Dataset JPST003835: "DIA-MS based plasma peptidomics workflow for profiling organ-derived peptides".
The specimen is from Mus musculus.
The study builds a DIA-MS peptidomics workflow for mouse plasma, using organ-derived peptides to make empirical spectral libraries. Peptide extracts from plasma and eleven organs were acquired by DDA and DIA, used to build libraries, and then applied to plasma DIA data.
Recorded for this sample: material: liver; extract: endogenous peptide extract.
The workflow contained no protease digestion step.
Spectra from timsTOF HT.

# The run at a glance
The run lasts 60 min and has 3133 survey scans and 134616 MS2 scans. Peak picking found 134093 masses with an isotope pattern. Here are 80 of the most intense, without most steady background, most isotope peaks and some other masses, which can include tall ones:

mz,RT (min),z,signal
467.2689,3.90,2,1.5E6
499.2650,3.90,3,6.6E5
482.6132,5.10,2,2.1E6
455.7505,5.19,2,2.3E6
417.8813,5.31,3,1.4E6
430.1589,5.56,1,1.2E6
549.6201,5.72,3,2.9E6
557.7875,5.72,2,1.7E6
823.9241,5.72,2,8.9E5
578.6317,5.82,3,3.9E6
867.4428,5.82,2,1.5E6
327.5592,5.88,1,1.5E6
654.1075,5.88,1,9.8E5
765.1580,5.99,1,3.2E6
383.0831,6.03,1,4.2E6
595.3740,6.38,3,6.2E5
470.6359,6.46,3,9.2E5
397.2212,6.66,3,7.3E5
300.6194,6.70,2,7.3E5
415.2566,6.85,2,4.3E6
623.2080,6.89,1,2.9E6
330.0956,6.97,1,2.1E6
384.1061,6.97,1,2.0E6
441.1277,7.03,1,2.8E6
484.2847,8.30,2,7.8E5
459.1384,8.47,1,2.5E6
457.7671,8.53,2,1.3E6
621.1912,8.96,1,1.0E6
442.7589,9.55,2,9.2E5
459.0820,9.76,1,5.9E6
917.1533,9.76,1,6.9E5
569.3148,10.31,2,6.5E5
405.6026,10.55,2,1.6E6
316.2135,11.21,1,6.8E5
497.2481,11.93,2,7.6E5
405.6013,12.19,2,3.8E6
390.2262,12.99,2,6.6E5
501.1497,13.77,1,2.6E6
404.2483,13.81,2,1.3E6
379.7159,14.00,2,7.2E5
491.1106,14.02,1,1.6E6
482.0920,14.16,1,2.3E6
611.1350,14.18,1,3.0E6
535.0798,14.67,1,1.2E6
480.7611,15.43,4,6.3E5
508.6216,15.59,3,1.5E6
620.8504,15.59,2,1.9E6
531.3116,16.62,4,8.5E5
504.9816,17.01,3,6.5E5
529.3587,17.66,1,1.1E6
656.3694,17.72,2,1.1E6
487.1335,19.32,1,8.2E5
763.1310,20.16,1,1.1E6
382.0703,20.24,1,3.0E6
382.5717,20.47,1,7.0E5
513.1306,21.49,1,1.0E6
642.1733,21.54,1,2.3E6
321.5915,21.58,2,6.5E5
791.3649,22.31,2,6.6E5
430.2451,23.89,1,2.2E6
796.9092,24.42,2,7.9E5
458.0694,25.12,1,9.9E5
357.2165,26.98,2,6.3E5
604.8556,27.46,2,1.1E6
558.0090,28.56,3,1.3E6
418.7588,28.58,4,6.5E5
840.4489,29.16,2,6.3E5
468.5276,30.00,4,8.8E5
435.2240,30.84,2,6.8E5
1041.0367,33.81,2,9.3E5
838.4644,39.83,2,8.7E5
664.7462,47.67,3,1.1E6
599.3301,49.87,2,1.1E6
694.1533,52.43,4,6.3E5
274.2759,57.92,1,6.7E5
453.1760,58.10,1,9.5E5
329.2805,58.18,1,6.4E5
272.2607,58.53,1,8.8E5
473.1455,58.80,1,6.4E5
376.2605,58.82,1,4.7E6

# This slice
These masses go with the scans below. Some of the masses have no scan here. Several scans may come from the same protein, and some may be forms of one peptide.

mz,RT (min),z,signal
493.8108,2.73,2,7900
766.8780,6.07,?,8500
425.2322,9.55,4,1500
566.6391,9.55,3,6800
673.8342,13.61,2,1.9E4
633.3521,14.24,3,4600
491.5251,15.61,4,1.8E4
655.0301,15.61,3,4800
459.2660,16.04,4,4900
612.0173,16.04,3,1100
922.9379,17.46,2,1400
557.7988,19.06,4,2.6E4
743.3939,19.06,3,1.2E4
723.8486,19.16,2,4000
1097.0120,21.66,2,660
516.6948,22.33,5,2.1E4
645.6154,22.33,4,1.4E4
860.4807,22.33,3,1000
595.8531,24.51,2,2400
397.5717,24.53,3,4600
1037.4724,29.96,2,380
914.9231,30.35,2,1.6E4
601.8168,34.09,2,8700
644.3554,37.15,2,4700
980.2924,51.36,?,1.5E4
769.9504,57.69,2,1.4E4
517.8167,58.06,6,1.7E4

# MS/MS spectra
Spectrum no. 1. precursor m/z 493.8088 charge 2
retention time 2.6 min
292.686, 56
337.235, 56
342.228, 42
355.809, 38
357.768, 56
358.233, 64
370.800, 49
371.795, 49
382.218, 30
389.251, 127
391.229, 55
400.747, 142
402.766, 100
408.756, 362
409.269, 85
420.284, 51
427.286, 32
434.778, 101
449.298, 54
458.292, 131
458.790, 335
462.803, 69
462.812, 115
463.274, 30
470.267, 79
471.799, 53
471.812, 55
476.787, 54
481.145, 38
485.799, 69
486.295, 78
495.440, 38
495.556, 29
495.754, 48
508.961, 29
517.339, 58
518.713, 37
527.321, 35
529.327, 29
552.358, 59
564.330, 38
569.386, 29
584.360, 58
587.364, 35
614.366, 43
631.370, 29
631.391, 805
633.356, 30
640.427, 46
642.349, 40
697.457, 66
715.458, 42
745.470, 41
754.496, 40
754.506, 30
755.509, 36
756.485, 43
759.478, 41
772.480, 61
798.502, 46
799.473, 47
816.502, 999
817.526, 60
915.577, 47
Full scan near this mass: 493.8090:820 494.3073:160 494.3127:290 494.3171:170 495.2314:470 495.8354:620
Best candidate: AVGKNKRLT (confidence 99%)
Source protein: Small ribosomal subunit protein eS1 (Rps3a, P97351)
Peak labels: 389.25 = y3, 408.76 = y7^2+, 458.29 = y8^2+, 470.27 = b5, 517.34 = y4, 614.37 = y5-NH3, 631.39 = y5, 759.48 = y6, 798.50 = y7-H2O, 799.47 = y7-NH3, 816.50 = y7, 915.58 = y8

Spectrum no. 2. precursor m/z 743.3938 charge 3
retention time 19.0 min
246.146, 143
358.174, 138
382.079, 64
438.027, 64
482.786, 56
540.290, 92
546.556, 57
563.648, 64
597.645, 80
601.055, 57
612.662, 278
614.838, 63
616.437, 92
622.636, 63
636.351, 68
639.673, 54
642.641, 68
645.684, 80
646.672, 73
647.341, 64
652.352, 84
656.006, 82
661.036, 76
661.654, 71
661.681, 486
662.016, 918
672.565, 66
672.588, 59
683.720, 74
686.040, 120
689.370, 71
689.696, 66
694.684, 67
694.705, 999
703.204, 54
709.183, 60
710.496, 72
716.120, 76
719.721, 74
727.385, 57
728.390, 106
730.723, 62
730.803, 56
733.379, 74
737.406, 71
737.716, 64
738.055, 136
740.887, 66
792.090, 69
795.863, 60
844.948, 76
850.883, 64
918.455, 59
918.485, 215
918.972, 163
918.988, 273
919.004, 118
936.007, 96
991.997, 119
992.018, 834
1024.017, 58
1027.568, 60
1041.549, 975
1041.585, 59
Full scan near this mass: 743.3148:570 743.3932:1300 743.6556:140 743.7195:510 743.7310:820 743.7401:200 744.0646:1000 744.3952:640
Best candidate: GKGDPKKPRGKMSSYAFFVQ (confidence 90%)
Source protein: High mobility group protein B1 (Hmgb1, P63158)
Peak labels: 246.15 = y2, 358.17 = b4, 482.79 = b9^2+, 540.29 = y4, 737.72 = precursor-NH3^3+, 738.06 = precursor-NH3^3+ isotope, 844.95 = b16^2+, 918.49 = b17^2+, 918.99 = b17^2+ isotope, 936.01 = y16^2+, 992.02 = b18^2+, 1041.55 = b19^2+

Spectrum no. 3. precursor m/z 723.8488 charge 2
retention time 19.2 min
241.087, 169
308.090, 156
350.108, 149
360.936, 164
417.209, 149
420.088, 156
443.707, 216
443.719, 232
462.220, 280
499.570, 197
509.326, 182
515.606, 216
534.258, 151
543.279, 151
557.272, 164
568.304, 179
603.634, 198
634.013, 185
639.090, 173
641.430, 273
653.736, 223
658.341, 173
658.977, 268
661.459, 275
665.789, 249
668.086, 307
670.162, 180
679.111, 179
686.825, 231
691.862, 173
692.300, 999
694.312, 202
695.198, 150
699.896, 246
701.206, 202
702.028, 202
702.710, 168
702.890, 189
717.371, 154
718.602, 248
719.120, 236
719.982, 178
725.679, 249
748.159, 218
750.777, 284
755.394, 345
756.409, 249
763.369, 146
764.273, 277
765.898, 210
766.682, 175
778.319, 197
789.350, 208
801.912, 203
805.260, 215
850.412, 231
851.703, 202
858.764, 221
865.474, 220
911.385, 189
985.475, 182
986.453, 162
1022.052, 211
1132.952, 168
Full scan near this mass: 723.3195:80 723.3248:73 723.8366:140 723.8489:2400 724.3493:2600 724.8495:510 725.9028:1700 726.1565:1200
Best candidate: RADGYEPPVQESV (confidence 90%)
Source protein: Small ribosomal subunit protein eS1 (Rps3a, P97351)
Peak labels: 443.71 = b8^2+, 462.22 = y4, 543.28 = y5-H2O, 557.27 = b10^2+, 658.34 = y6, 692.30 = b6, 755.39 = y7, 789.35 = b7, 985.48 = b9

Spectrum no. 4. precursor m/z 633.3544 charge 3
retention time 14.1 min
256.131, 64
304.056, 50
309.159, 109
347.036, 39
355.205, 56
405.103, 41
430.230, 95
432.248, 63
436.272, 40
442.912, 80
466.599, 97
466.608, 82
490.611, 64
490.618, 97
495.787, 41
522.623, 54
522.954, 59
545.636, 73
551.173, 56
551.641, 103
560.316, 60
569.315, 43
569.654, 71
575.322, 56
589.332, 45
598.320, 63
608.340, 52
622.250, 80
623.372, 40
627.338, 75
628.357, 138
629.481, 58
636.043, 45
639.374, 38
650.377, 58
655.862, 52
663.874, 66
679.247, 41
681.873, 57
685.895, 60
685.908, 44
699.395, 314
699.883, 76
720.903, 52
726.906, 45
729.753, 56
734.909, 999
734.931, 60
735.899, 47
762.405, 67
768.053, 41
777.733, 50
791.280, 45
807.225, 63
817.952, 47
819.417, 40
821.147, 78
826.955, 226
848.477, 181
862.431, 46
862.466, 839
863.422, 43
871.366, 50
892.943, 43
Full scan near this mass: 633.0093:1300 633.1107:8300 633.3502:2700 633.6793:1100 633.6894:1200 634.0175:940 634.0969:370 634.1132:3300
Best candidate: AAPRRAPAAQPPAAAAPSAVG (confidence 90%)
Source protein: Coiled-coil-helix-coiled-coil-helix domain-containing protein 2 (Chchd2, Q9D1L0)
Peak labels: 256.13 = internal-APS, 430.23 = y5, 495.79 = b10^2+, 623.37 = b6, 627.34 = precursor-H2O^3+, 628.36 = b13^2+, 663.87 = b14^2+, 699.40 = b15^2+, 734.91 = b16^2+, 817.95 = b18-H2O^2+, 826.96 = b18^2+, 862.47 = b19^2+

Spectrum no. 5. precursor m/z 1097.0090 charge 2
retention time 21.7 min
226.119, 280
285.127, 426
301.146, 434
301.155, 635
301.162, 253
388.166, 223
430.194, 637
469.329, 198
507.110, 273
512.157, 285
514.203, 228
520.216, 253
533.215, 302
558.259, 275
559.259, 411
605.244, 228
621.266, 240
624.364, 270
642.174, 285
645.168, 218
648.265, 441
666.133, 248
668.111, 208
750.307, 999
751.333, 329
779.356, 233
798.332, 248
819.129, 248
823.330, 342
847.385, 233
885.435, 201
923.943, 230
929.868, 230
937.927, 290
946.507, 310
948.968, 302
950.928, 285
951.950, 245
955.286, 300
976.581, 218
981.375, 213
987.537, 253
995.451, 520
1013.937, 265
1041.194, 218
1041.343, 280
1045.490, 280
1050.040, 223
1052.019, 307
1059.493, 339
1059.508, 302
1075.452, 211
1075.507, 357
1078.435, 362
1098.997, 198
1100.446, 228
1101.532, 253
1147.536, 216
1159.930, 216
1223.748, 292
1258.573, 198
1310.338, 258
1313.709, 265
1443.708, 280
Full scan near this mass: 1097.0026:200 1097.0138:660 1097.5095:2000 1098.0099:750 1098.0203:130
Best candidate: GFSGGGSAEPAKPDITYQEPQG (confidence 90%)
Source protein: Coiled-coil-helix-coiled-coil-helix domain-containing protein 2 (Chchd2, Q9D1L0)
Peak labels: 301.15 = y3, 388.17 = b5-H2O, 430.19 = y4, 558.26 = y5, 621.27 = b8, 750.31 = b9, 885.44 = y17-H2O^2+, 937.93 = b19-H2O^2+, 995.45 = b20^2+, 1059.49 = b21^2+, 1147.54 = y10, 1258.57 = b14, 1443.71 = y13

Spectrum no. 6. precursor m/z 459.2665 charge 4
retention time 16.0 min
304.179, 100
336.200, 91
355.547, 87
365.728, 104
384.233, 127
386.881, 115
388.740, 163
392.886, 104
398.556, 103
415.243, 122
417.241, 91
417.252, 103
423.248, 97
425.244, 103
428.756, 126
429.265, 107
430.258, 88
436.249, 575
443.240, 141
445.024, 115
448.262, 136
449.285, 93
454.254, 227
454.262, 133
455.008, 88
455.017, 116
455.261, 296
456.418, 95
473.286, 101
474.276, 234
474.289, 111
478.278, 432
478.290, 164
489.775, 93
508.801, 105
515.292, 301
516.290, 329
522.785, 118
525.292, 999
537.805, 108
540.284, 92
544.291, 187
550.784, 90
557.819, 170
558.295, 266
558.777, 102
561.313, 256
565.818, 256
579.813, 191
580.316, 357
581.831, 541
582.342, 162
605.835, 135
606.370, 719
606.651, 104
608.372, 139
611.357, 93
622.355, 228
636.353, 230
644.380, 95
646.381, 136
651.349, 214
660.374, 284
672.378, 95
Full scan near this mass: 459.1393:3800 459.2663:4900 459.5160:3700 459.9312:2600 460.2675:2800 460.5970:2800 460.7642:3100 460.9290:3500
Best candidate: RTQGTKIASDGLKGRVF (confidence 99%)
Source protein: Small ribosomal subunit protein eS1 (Rps3a, P97351)
Peak labels: 384.23 = b7-H2O^2+, 388.74 = y7^2+, 415.24 = a4, 428.76 = b8^2+, 443.24 = b4, 455.01 = precursor-NH3^4+, 478.28 = y4, 489.78 = y9^2+, 516.29 = y10-H2O^2+, 525.29 = y10^2+, 544.29 = b5, 558.30 = b11^2+, 581.83 = y11^2+, 605.84 = b12-H2O^2+, 606.37 = y5, 672.38 = b6

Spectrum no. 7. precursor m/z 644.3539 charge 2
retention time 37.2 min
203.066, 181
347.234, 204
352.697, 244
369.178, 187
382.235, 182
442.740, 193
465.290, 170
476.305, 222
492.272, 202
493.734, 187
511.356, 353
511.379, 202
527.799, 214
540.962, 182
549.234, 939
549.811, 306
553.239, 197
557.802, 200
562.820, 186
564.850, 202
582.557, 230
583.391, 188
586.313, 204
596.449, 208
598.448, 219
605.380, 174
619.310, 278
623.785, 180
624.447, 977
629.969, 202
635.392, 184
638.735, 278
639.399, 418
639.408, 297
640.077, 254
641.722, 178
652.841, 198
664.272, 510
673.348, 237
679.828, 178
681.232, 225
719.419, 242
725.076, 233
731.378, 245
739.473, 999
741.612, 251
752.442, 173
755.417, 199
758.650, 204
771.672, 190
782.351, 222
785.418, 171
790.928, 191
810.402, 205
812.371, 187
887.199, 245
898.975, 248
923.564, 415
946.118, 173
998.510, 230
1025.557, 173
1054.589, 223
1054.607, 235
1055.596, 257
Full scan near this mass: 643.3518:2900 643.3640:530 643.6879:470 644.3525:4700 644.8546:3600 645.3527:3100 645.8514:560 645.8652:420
Best candidate: GVLKLLDPSMSQ (confidence 90%)
Source protein: Folylpolyglutamate synthase, mitochondrial (Fpgs, P48760)
Peak labels: 511.36 = b5, 527.80 = b10^2+, 549.23 = y5, 557.80 = y10-NH3^2+, 596.45 = a6, 624.45 = b6, 664.27 = y6, 739.47 = b7, 923.56 = b9, 1054.59 = b10, 1055.60 = b10 isotope

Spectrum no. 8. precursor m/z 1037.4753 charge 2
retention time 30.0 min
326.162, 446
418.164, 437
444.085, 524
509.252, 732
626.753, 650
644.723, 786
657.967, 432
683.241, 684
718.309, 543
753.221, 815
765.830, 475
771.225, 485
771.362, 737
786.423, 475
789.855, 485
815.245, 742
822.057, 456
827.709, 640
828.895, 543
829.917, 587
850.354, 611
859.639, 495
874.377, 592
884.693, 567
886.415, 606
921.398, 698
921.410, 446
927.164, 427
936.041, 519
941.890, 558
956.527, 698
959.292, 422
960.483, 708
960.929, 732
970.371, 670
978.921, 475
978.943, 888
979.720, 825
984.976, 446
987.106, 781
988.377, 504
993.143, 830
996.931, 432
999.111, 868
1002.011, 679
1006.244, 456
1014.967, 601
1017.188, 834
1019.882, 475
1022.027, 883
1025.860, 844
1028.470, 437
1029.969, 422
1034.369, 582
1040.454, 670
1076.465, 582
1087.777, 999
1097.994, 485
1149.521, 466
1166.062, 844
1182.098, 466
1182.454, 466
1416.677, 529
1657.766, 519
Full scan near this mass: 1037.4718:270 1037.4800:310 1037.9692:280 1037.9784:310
Best candidate: TGSGDPKEEEEEELVDPLT (confidence 90%)
Source protein: Cytochrome b-c1 complex subunit 6, mitochondrial (Uqcrh, P99028)
Peak labels: 418.16 = b5, 765.83 = b14^2+, 771.36 = y13-H2O^2+, 786.42 = y7, 828.90 = y14^2+, 886.42 = y15^2+, 921.40 = b17^2+, 1028.47 = precursor-H2O^2+

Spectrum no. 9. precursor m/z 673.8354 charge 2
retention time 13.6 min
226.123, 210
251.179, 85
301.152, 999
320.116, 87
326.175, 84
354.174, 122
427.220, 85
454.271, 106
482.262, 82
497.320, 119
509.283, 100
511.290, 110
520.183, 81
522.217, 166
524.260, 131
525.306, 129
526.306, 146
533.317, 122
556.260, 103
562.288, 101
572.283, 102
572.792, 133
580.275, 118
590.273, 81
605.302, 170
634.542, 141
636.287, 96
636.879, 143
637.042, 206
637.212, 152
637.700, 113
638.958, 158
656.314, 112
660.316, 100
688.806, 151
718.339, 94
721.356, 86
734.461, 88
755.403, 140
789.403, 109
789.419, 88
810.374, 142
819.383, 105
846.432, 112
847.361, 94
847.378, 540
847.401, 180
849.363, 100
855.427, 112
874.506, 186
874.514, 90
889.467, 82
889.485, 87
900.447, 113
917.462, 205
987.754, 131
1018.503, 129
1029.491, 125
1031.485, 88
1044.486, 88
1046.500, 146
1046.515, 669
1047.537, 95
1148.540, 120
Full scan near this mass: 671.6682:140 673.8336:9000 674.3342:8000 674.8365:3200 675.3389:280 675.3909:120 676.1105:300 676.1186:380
Best candidate: AKPDITYQEPQG (confidence 90%)
Source protein: Coiled-coil-helix-coiled-coil-helix domain-containing protein 2 (Chchd2, Q9D1L0)
Peak labels: 301.15 = y3, 427.22 = internal-PDIT, 522.22 = internal-TYQE, 525.31 = b5, 572.28 = b10^2+, 718.34 = internal-PDITYQ, 789.42 = b7, 889.49 = a8, 900.45 = b8-NH3, 917.46 = b8, 1029.49 = b9-NH3, 1046.52 = b9

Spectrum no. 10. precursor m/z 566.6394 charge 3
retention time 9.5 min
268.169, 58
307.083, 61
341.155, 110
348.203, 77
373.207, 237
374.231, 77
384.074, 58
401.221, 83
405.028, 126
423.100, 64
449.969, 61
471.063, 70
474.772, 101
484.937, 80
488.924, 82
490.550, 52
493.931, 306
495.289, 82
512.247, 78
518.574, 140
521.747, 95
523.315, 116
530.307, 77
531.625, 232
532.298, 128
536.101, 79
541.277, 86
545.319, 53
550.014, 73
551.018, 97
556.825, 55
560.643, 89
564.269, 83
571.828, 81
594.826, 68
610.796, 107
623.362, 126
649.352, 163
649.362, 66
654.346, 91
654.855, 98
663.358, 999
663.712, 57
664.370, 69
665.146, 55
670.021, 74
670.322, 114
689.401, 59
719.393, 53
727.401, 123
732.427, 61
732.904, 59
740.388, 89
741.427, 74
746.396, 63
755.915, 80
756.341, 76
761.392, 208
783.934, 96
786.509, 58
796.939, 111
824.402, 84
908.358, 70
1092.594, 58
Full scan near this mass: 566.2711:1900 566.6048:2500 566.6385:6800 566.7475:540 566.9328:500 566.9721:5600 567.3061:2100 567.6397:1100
Best candidate: SEYRPKIKGEHPGLS (confidence 99%)
Source protein: High mobility group protein B1 (Hmgb1, P63158)
Peak labels: 268.17 = internal-PGL, 373.21 = y4, 530.31 = b9^2+, 560.64 = precursor-H2O^3+, 594.83 = b10^2+, 654.35 = b11-H2O^2+, 654.86 = b11-NH3^2+, 663.36 = b11^2+, 732.43 = y13-H2O^2+, 732.90 = y13-NH3^2+, 740.39 = b13^2+, 741.43 = y13^2+, 761.39 = b6, 796.94 = b14^2+

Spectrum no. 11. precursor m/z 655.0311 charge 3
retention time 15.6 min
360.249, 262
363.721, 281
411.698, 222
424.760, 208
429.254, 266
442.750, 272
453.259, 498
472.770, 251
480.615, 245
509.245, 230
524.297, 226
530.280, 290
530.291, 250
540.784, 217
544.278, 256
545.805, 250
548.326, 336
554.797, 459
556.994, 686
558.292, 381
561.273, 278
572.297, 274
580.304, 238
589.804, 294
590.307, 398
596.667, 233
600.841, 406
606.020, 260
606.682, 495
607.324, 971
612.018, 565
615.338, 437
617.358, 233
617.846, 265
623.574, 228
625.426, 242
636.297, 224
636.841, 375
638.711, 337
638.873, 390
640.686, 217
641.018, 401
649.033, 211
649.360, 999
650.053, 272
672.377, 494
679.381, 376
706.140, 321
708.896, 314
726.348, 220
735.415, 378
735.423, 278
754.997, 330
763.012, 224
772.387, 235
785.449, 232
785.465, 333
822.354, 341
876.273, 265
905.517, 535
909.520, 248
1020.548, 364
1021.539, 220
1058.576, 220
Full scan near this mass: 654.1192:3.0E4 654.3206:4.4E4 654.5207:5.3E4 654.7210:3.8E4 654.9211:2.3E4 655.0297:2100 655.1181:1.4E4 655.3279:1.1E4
Against scan 6, the neutral mass is about 129.03 Da heavier. Recurring here: scan 6's b5, b6 and b11^2+. Moved by the same mass, divided by the ion's charge: that scan's y4 to 607.32 (y5 here), y5 to 735.42 (y6 here), y7^2+ to 453.26 (y8^2+ here), y10^2+ to 589.80 (y11^2+ here).
Best candidate: RTQGTKIASDGLKGRVFE (confidence 99%)
Source protein: Small ribosomal subunit protein eS1 (Rps3a, P97351)
Peak labels: 424.76 = y7^2+, 453.26 = y8^2+, 544.28 = b5, 558.29 = b11^2+, 589.80 = y11^2+, 590.31 = y11^2+ isotope, 607.32 = y5, 649.03 = precursor-H2O^3+, 649.36 = precursor-NH3^3+, 672.38 = b6, 735.42 = y6, 785.45 = b15^2+, 785.47 = b7, 905.52 = y8, 1020.55 = y9, 1058.58 = b10

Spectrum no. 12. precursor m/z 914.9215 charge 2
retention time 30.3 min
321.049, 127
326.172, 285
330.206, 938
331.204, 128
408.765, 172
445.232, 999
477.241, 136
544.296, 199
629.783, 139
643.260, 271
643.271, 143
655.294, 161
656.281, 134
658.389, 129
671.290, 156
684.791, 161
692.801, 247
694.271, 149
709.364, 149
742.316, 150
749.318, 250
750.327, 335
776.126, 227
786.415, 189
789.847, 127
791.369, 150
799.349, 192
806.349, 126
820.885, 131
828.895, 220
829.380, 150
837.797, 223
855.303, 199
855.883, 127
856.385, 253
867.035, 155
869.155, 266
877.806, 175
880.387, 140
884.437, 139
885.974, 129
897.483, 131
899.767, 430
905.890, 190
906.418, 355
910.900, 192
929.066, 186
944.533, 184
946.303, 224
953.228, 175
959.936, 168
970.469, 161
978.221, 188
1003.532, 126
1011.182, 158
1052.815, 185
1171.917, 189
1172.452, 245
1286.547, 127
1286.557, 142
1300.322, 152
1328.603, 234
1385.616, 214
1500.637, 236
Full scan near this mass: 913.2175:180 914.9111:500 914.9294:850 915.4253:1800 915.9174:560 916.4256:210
Compared with scan 8, the neutral mass is about 245.11 Da lighter. The peaks in common include that scan's y7 and y14^2+. Moved by the same mass, divided by the ion's charge: scan 8's b14^2+ to 643.27 (b11^2+ here).
Best candidate: GDPKEEEEEELVDPLT (confidence 90%)
Source protein: Cytochrome b-c1 complex subunit 6, mitochondrial (Uqcrh, P99028)
Peak labels: 326.17 = internal-DPL, 330.21 = y3, 445.23 = y4, 544.30 = y5, 643.27 = b11^2+, 656.28 = b6, 692.80 = b12^2+, 750.33 = b13^2+, 786.42 = y7, 789.85 = b14-H2O^2+, 828.90 = y14^2+, 906.42 = precursor-NH3^2+, 1172.45 = b10

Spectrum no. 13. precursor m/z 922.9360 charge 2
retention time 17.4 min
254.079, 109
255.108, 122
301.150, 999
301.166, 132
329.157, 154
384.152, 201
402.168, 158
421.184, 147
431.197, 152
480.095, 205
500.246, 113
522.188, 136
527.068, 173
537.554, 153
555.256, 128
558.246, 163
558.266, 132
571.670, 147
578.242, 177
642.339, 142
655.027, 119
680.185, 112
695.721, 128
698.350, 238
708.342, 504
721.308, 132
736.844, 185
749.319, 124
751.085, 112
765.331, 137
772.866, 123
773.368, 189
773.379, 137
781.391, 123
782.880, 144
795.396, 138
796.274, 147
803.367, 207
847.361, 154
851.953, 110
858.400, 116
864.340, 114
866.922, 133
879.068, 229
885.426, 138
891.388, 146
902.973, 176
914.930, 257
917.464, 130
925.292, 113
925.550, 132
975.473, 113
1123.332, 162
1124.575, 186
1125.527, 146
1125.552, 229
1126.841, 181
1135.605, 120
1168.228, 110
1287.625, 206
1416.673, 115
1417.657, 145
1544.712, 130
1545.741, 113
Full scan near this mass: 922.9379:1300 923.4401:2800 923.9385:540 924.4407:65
Against scan 5, this peptide measures about 348.15 Da lighter. Shared peaks include scan 5's y3 and y5. Shifted by that mass, divided by the ion's charge: that scan's b9 to 402.17 (b5 here), b21^2+ to 885.43 (b17^2+ here).
Best candidate: GGSAEPAKPDITYQEPQG (confidence 90%)
Source protein: Coiled-coil-helix-coiled-coil-helix domain-containing protein 2 (Chchd2, Q9D1L0)
Peak labels: 255.11 = b4-H2O, 301.15 = y3, 384.15 = b5-H2O, 402.17 = b5, 558.25 = y5, 698.35 = b8, 708.34 = b14^2+, 721.31 = y6, 772.87 = b15^2+, 773.37 = b15^2+ isotope, 795.40 = b9, 885.43 = b17^2+, 1124.58 = b12, 1287.63 = b13, 1544.71 = b15

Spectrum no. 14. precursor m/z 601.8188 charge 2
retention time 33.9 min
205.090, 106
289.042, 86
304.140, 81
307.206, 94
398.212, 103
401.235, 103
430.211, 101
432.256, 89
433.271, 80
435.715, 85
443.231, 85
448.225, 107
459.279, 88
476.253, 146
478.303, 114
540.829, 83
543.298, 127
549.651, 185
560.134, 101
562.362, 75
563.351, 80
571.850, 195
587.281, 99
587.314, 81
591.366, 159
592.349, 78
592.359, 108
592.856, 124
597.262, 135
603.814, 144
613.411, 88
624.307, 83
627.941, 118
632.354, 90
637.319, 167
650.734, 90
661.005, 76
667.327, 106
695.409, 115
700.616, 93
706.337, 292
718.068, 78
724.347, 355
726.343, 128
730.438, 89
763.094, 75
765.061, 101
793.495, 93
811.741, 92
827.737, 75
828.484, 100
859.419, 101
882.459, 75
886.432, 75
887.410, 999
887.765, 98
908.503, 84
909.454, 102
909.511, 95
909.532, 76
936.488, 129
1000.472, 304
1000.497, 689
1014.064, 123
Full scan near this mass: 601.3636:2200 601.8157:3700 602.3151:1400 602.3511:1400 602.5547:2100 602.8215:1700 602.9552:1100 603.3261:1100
Best candidate: M(ox)RYVASYLLA (confidence 98%)
Source protein: Large ribosomal subunit protein P2 (Rplp2, P99027)
Peak labels: 304.14 = b2, 637.32 = b5, 706.34 = b6-H2O, 724.35 = b6, 859.42 = a7, 887.41 = b7, 1000.50 = b8

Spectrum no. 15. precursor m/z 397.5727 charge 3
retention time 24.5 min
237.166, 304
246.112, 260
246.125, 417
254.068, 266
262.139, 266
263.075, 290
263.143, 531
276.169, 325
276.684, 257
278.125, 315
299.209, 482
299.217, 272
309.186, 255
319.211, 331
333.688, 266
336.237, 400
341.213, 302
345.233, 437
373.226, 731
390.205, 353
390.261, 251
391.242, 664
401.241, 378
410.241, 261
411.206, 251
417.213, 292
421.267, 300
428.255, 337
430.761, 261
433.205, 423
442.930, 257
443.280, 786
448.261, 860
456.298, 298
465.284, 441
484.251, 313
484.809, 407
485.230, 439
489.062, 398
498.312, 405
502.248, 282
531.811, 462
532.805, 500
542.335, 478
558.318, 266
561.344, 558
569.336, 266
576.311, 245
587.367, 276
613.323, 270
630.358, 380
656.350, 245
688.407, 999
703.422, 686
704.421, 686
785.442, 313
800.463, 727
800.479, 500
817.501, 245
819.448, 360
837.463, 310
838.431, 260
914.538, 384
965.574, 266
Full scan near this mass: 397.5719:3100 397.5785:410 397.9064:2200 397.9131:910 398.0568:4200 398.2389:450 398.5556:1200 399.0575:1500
Best candidate: KPKFELGKLM (confidence 99%)
Source protein: Small ribosomal subunit protein eS1 (Rps3a, P97351)
Peak labels: 263.14 = y2, 299.21 = internal-LGK, 336.24 = b3-H2O, 373.23 = y3-H2O, 390.21 = internal-FEL, 391.24 = y3, 428.26 = internal-ELGK, 448.26 = y4, 531.81 = y9^2+, 561.34 = y5, 613.32 = b5-NH3, 630.36 = b5, 800.46 = b7, 819.45 = y7-H2O, 837.46 = y7

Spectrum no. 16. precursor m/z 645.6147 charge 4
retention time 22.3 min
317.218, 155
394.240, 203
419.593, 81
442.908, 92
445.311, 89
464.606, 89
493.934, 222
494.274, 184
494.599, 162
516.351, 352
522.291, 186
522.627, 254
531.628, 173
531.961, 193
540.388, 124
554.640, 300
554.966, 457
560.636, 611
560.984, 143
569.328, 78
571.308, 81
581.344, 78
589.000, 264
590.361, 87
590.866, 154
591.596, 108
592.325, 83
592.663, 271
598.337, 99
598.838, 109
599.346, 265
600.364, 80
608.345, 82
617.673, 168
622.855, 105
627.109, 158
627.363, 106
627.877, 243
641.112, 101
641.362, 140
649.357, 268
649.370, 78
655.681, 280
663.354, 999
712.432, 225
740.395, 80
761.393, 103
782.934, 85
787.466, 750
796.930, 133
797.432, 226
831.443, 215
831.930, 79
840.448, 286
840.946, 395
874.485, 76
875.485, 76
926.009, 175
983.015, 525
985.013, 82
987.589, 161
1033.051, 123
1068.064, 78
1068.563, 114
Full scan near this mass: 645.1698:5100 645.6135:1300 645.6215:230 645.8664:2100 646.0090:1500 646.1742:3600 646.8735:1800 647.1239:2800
Relative to scan 10, the neutral mass is about 881.53 Da heavier. Recurring here: that scan's b6, b11^2+, b13^2+ and b14^2+.
Best candidate: SEYRPKIKGEHPGLSIGDVAKKLG (confidence 99%)
Source protein: High mobility group protein B1 (Hmgb1, P63158)
Peak labels: 317.22 = y3, 394.24 = y8^2+, 445.31 = y4, 464.61 = y14^3+, 493.93 = b13^3+, 516.35 = y5, 531.63 = b14^3+, 531.96 = b14^3+ isotope, 560.64 = b15^3+, 569.33 = y17^3+, 591.60 = y22^4+, 598.34 = b16^3+, 627.88 = y13^2+, 641.11 = precursor-H2O^4+, 641.36 = precursor-NH3^4+, 655.68 = b18^3+, 663.35 = b11^2+, 712.43 = y7-H2O, 740.40 = b13^2+, 761.39 = b6, 787.47 = y8, 796.93 = b14^2+, 797.43 = b14^2+ isotope, 831.44 = b15-H2O^2+, 831.93 = b15-NH3^2+, 840.45 = b15^2+, 840.95 = b15^2+ isotope, 874.49 = b7, 875.49 = b7 isotope, 983.02 = b18^2+, 987.59 = y10, 1068.06 = b20^2+, 1068.56 = b20^2+ isotope

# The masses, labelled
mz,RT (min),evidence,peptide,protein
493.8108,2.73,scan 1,AVGKNKRLT,Rps3a
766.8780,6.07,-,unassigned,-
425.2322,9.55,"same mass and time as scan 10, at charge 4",SEYRPKIKGEHPGLS,Hmgb1
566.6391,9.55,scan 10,SEYRPKIKGEHPGLS,Hmgb1
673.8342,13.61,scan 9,AKPDITYQEPQG,Chchd2
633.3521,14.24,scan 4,AAPRRAPAAQPPAAAAPSAVG,Chchd2
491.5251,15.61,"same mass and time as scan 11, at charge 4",RTQGTKIASDGLKGRVFE,Rps3a
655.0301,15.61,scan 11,RTQGTKIASDGLKGRVFE,Rps3a
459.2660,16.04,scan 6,RTQGTKIASDGLKGRVF,Rps3a
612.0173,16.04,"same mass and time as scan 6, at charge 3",RTQGTKIASDGLKGRVF,Rps3a
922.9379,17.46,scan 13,GGSAEPAKPDITYQEPQG,Chchd2
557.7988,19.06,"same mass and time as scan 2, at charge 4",GKGDPKKPRGKMSSYAFFVQ,Hmgb1
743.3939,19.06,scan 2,GKGDPKKPRGKMSSYAFFVQ,Hmgb1
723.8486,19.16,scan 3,RADGYEPPVQESV,Rps3a
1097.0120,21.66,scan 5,GFSGGGSAEPAKPDITYQEPQG,Chchd2
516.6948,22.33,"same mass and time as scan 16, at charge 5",SEYRPKIKGEHPGLSIGDVAKKLG,Hmgb1
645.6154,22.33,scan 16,SEYRPKIKGEHPGLSIGDVAKKLG,Hmgb1
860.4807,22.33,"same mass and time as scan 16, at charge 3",SEYRPKIKGEHPGLSIGDVAKKLG,Hmgb1
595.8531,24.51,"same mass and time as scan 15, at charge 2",KPKFELGKLM,Rps3a
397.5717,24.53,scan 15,KPKFELGKLM,Rps3a
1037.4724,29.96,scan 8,TGSGDPKEEEEEELVDPLT,Uqcrh
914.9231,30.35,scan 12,GDPKEEEEEELVDPLT,Uqcrh
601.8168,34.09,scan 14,M(ox)RYVASYLLA,Rplp2
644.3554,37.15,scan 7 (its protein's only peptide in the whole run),GVLKLLDPSMSQ,Fpgs (rests on one peptide)
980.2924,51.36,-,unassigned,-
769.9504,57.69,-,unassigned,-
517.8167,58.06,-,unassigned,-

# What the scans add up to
- Scans 1, 3, 6, 11 and 15: 5 peptides of Small ribosomal subunit protein eS1 (Rps3a, P97351). These scans cover residues 2-10, 51-68, 220-229 and 252-264 of its 264 residues.
- Scans 2, 10 and 16: 3 peptides of High mobility group protein B1 (Hmgb1, P63158). These scans cover residues 2-21 and 107-130 of its 215 residues.
- Scans 4, 5, 9 and 13: 4 peptides of Coiled-coil-helix-coiled-coil-helix domain-containing protein 2 (Chchd2, Q9D1L0). These scans cover residues 24-44 and 83-104 of its 153 residues.
- Scans 8 and 12: 2 peptides of Cytochrome b-c1 complex subunit 6, mitochondrial (Uqcrh, P99028). These scans cover residues 11-29 of its 89 residues.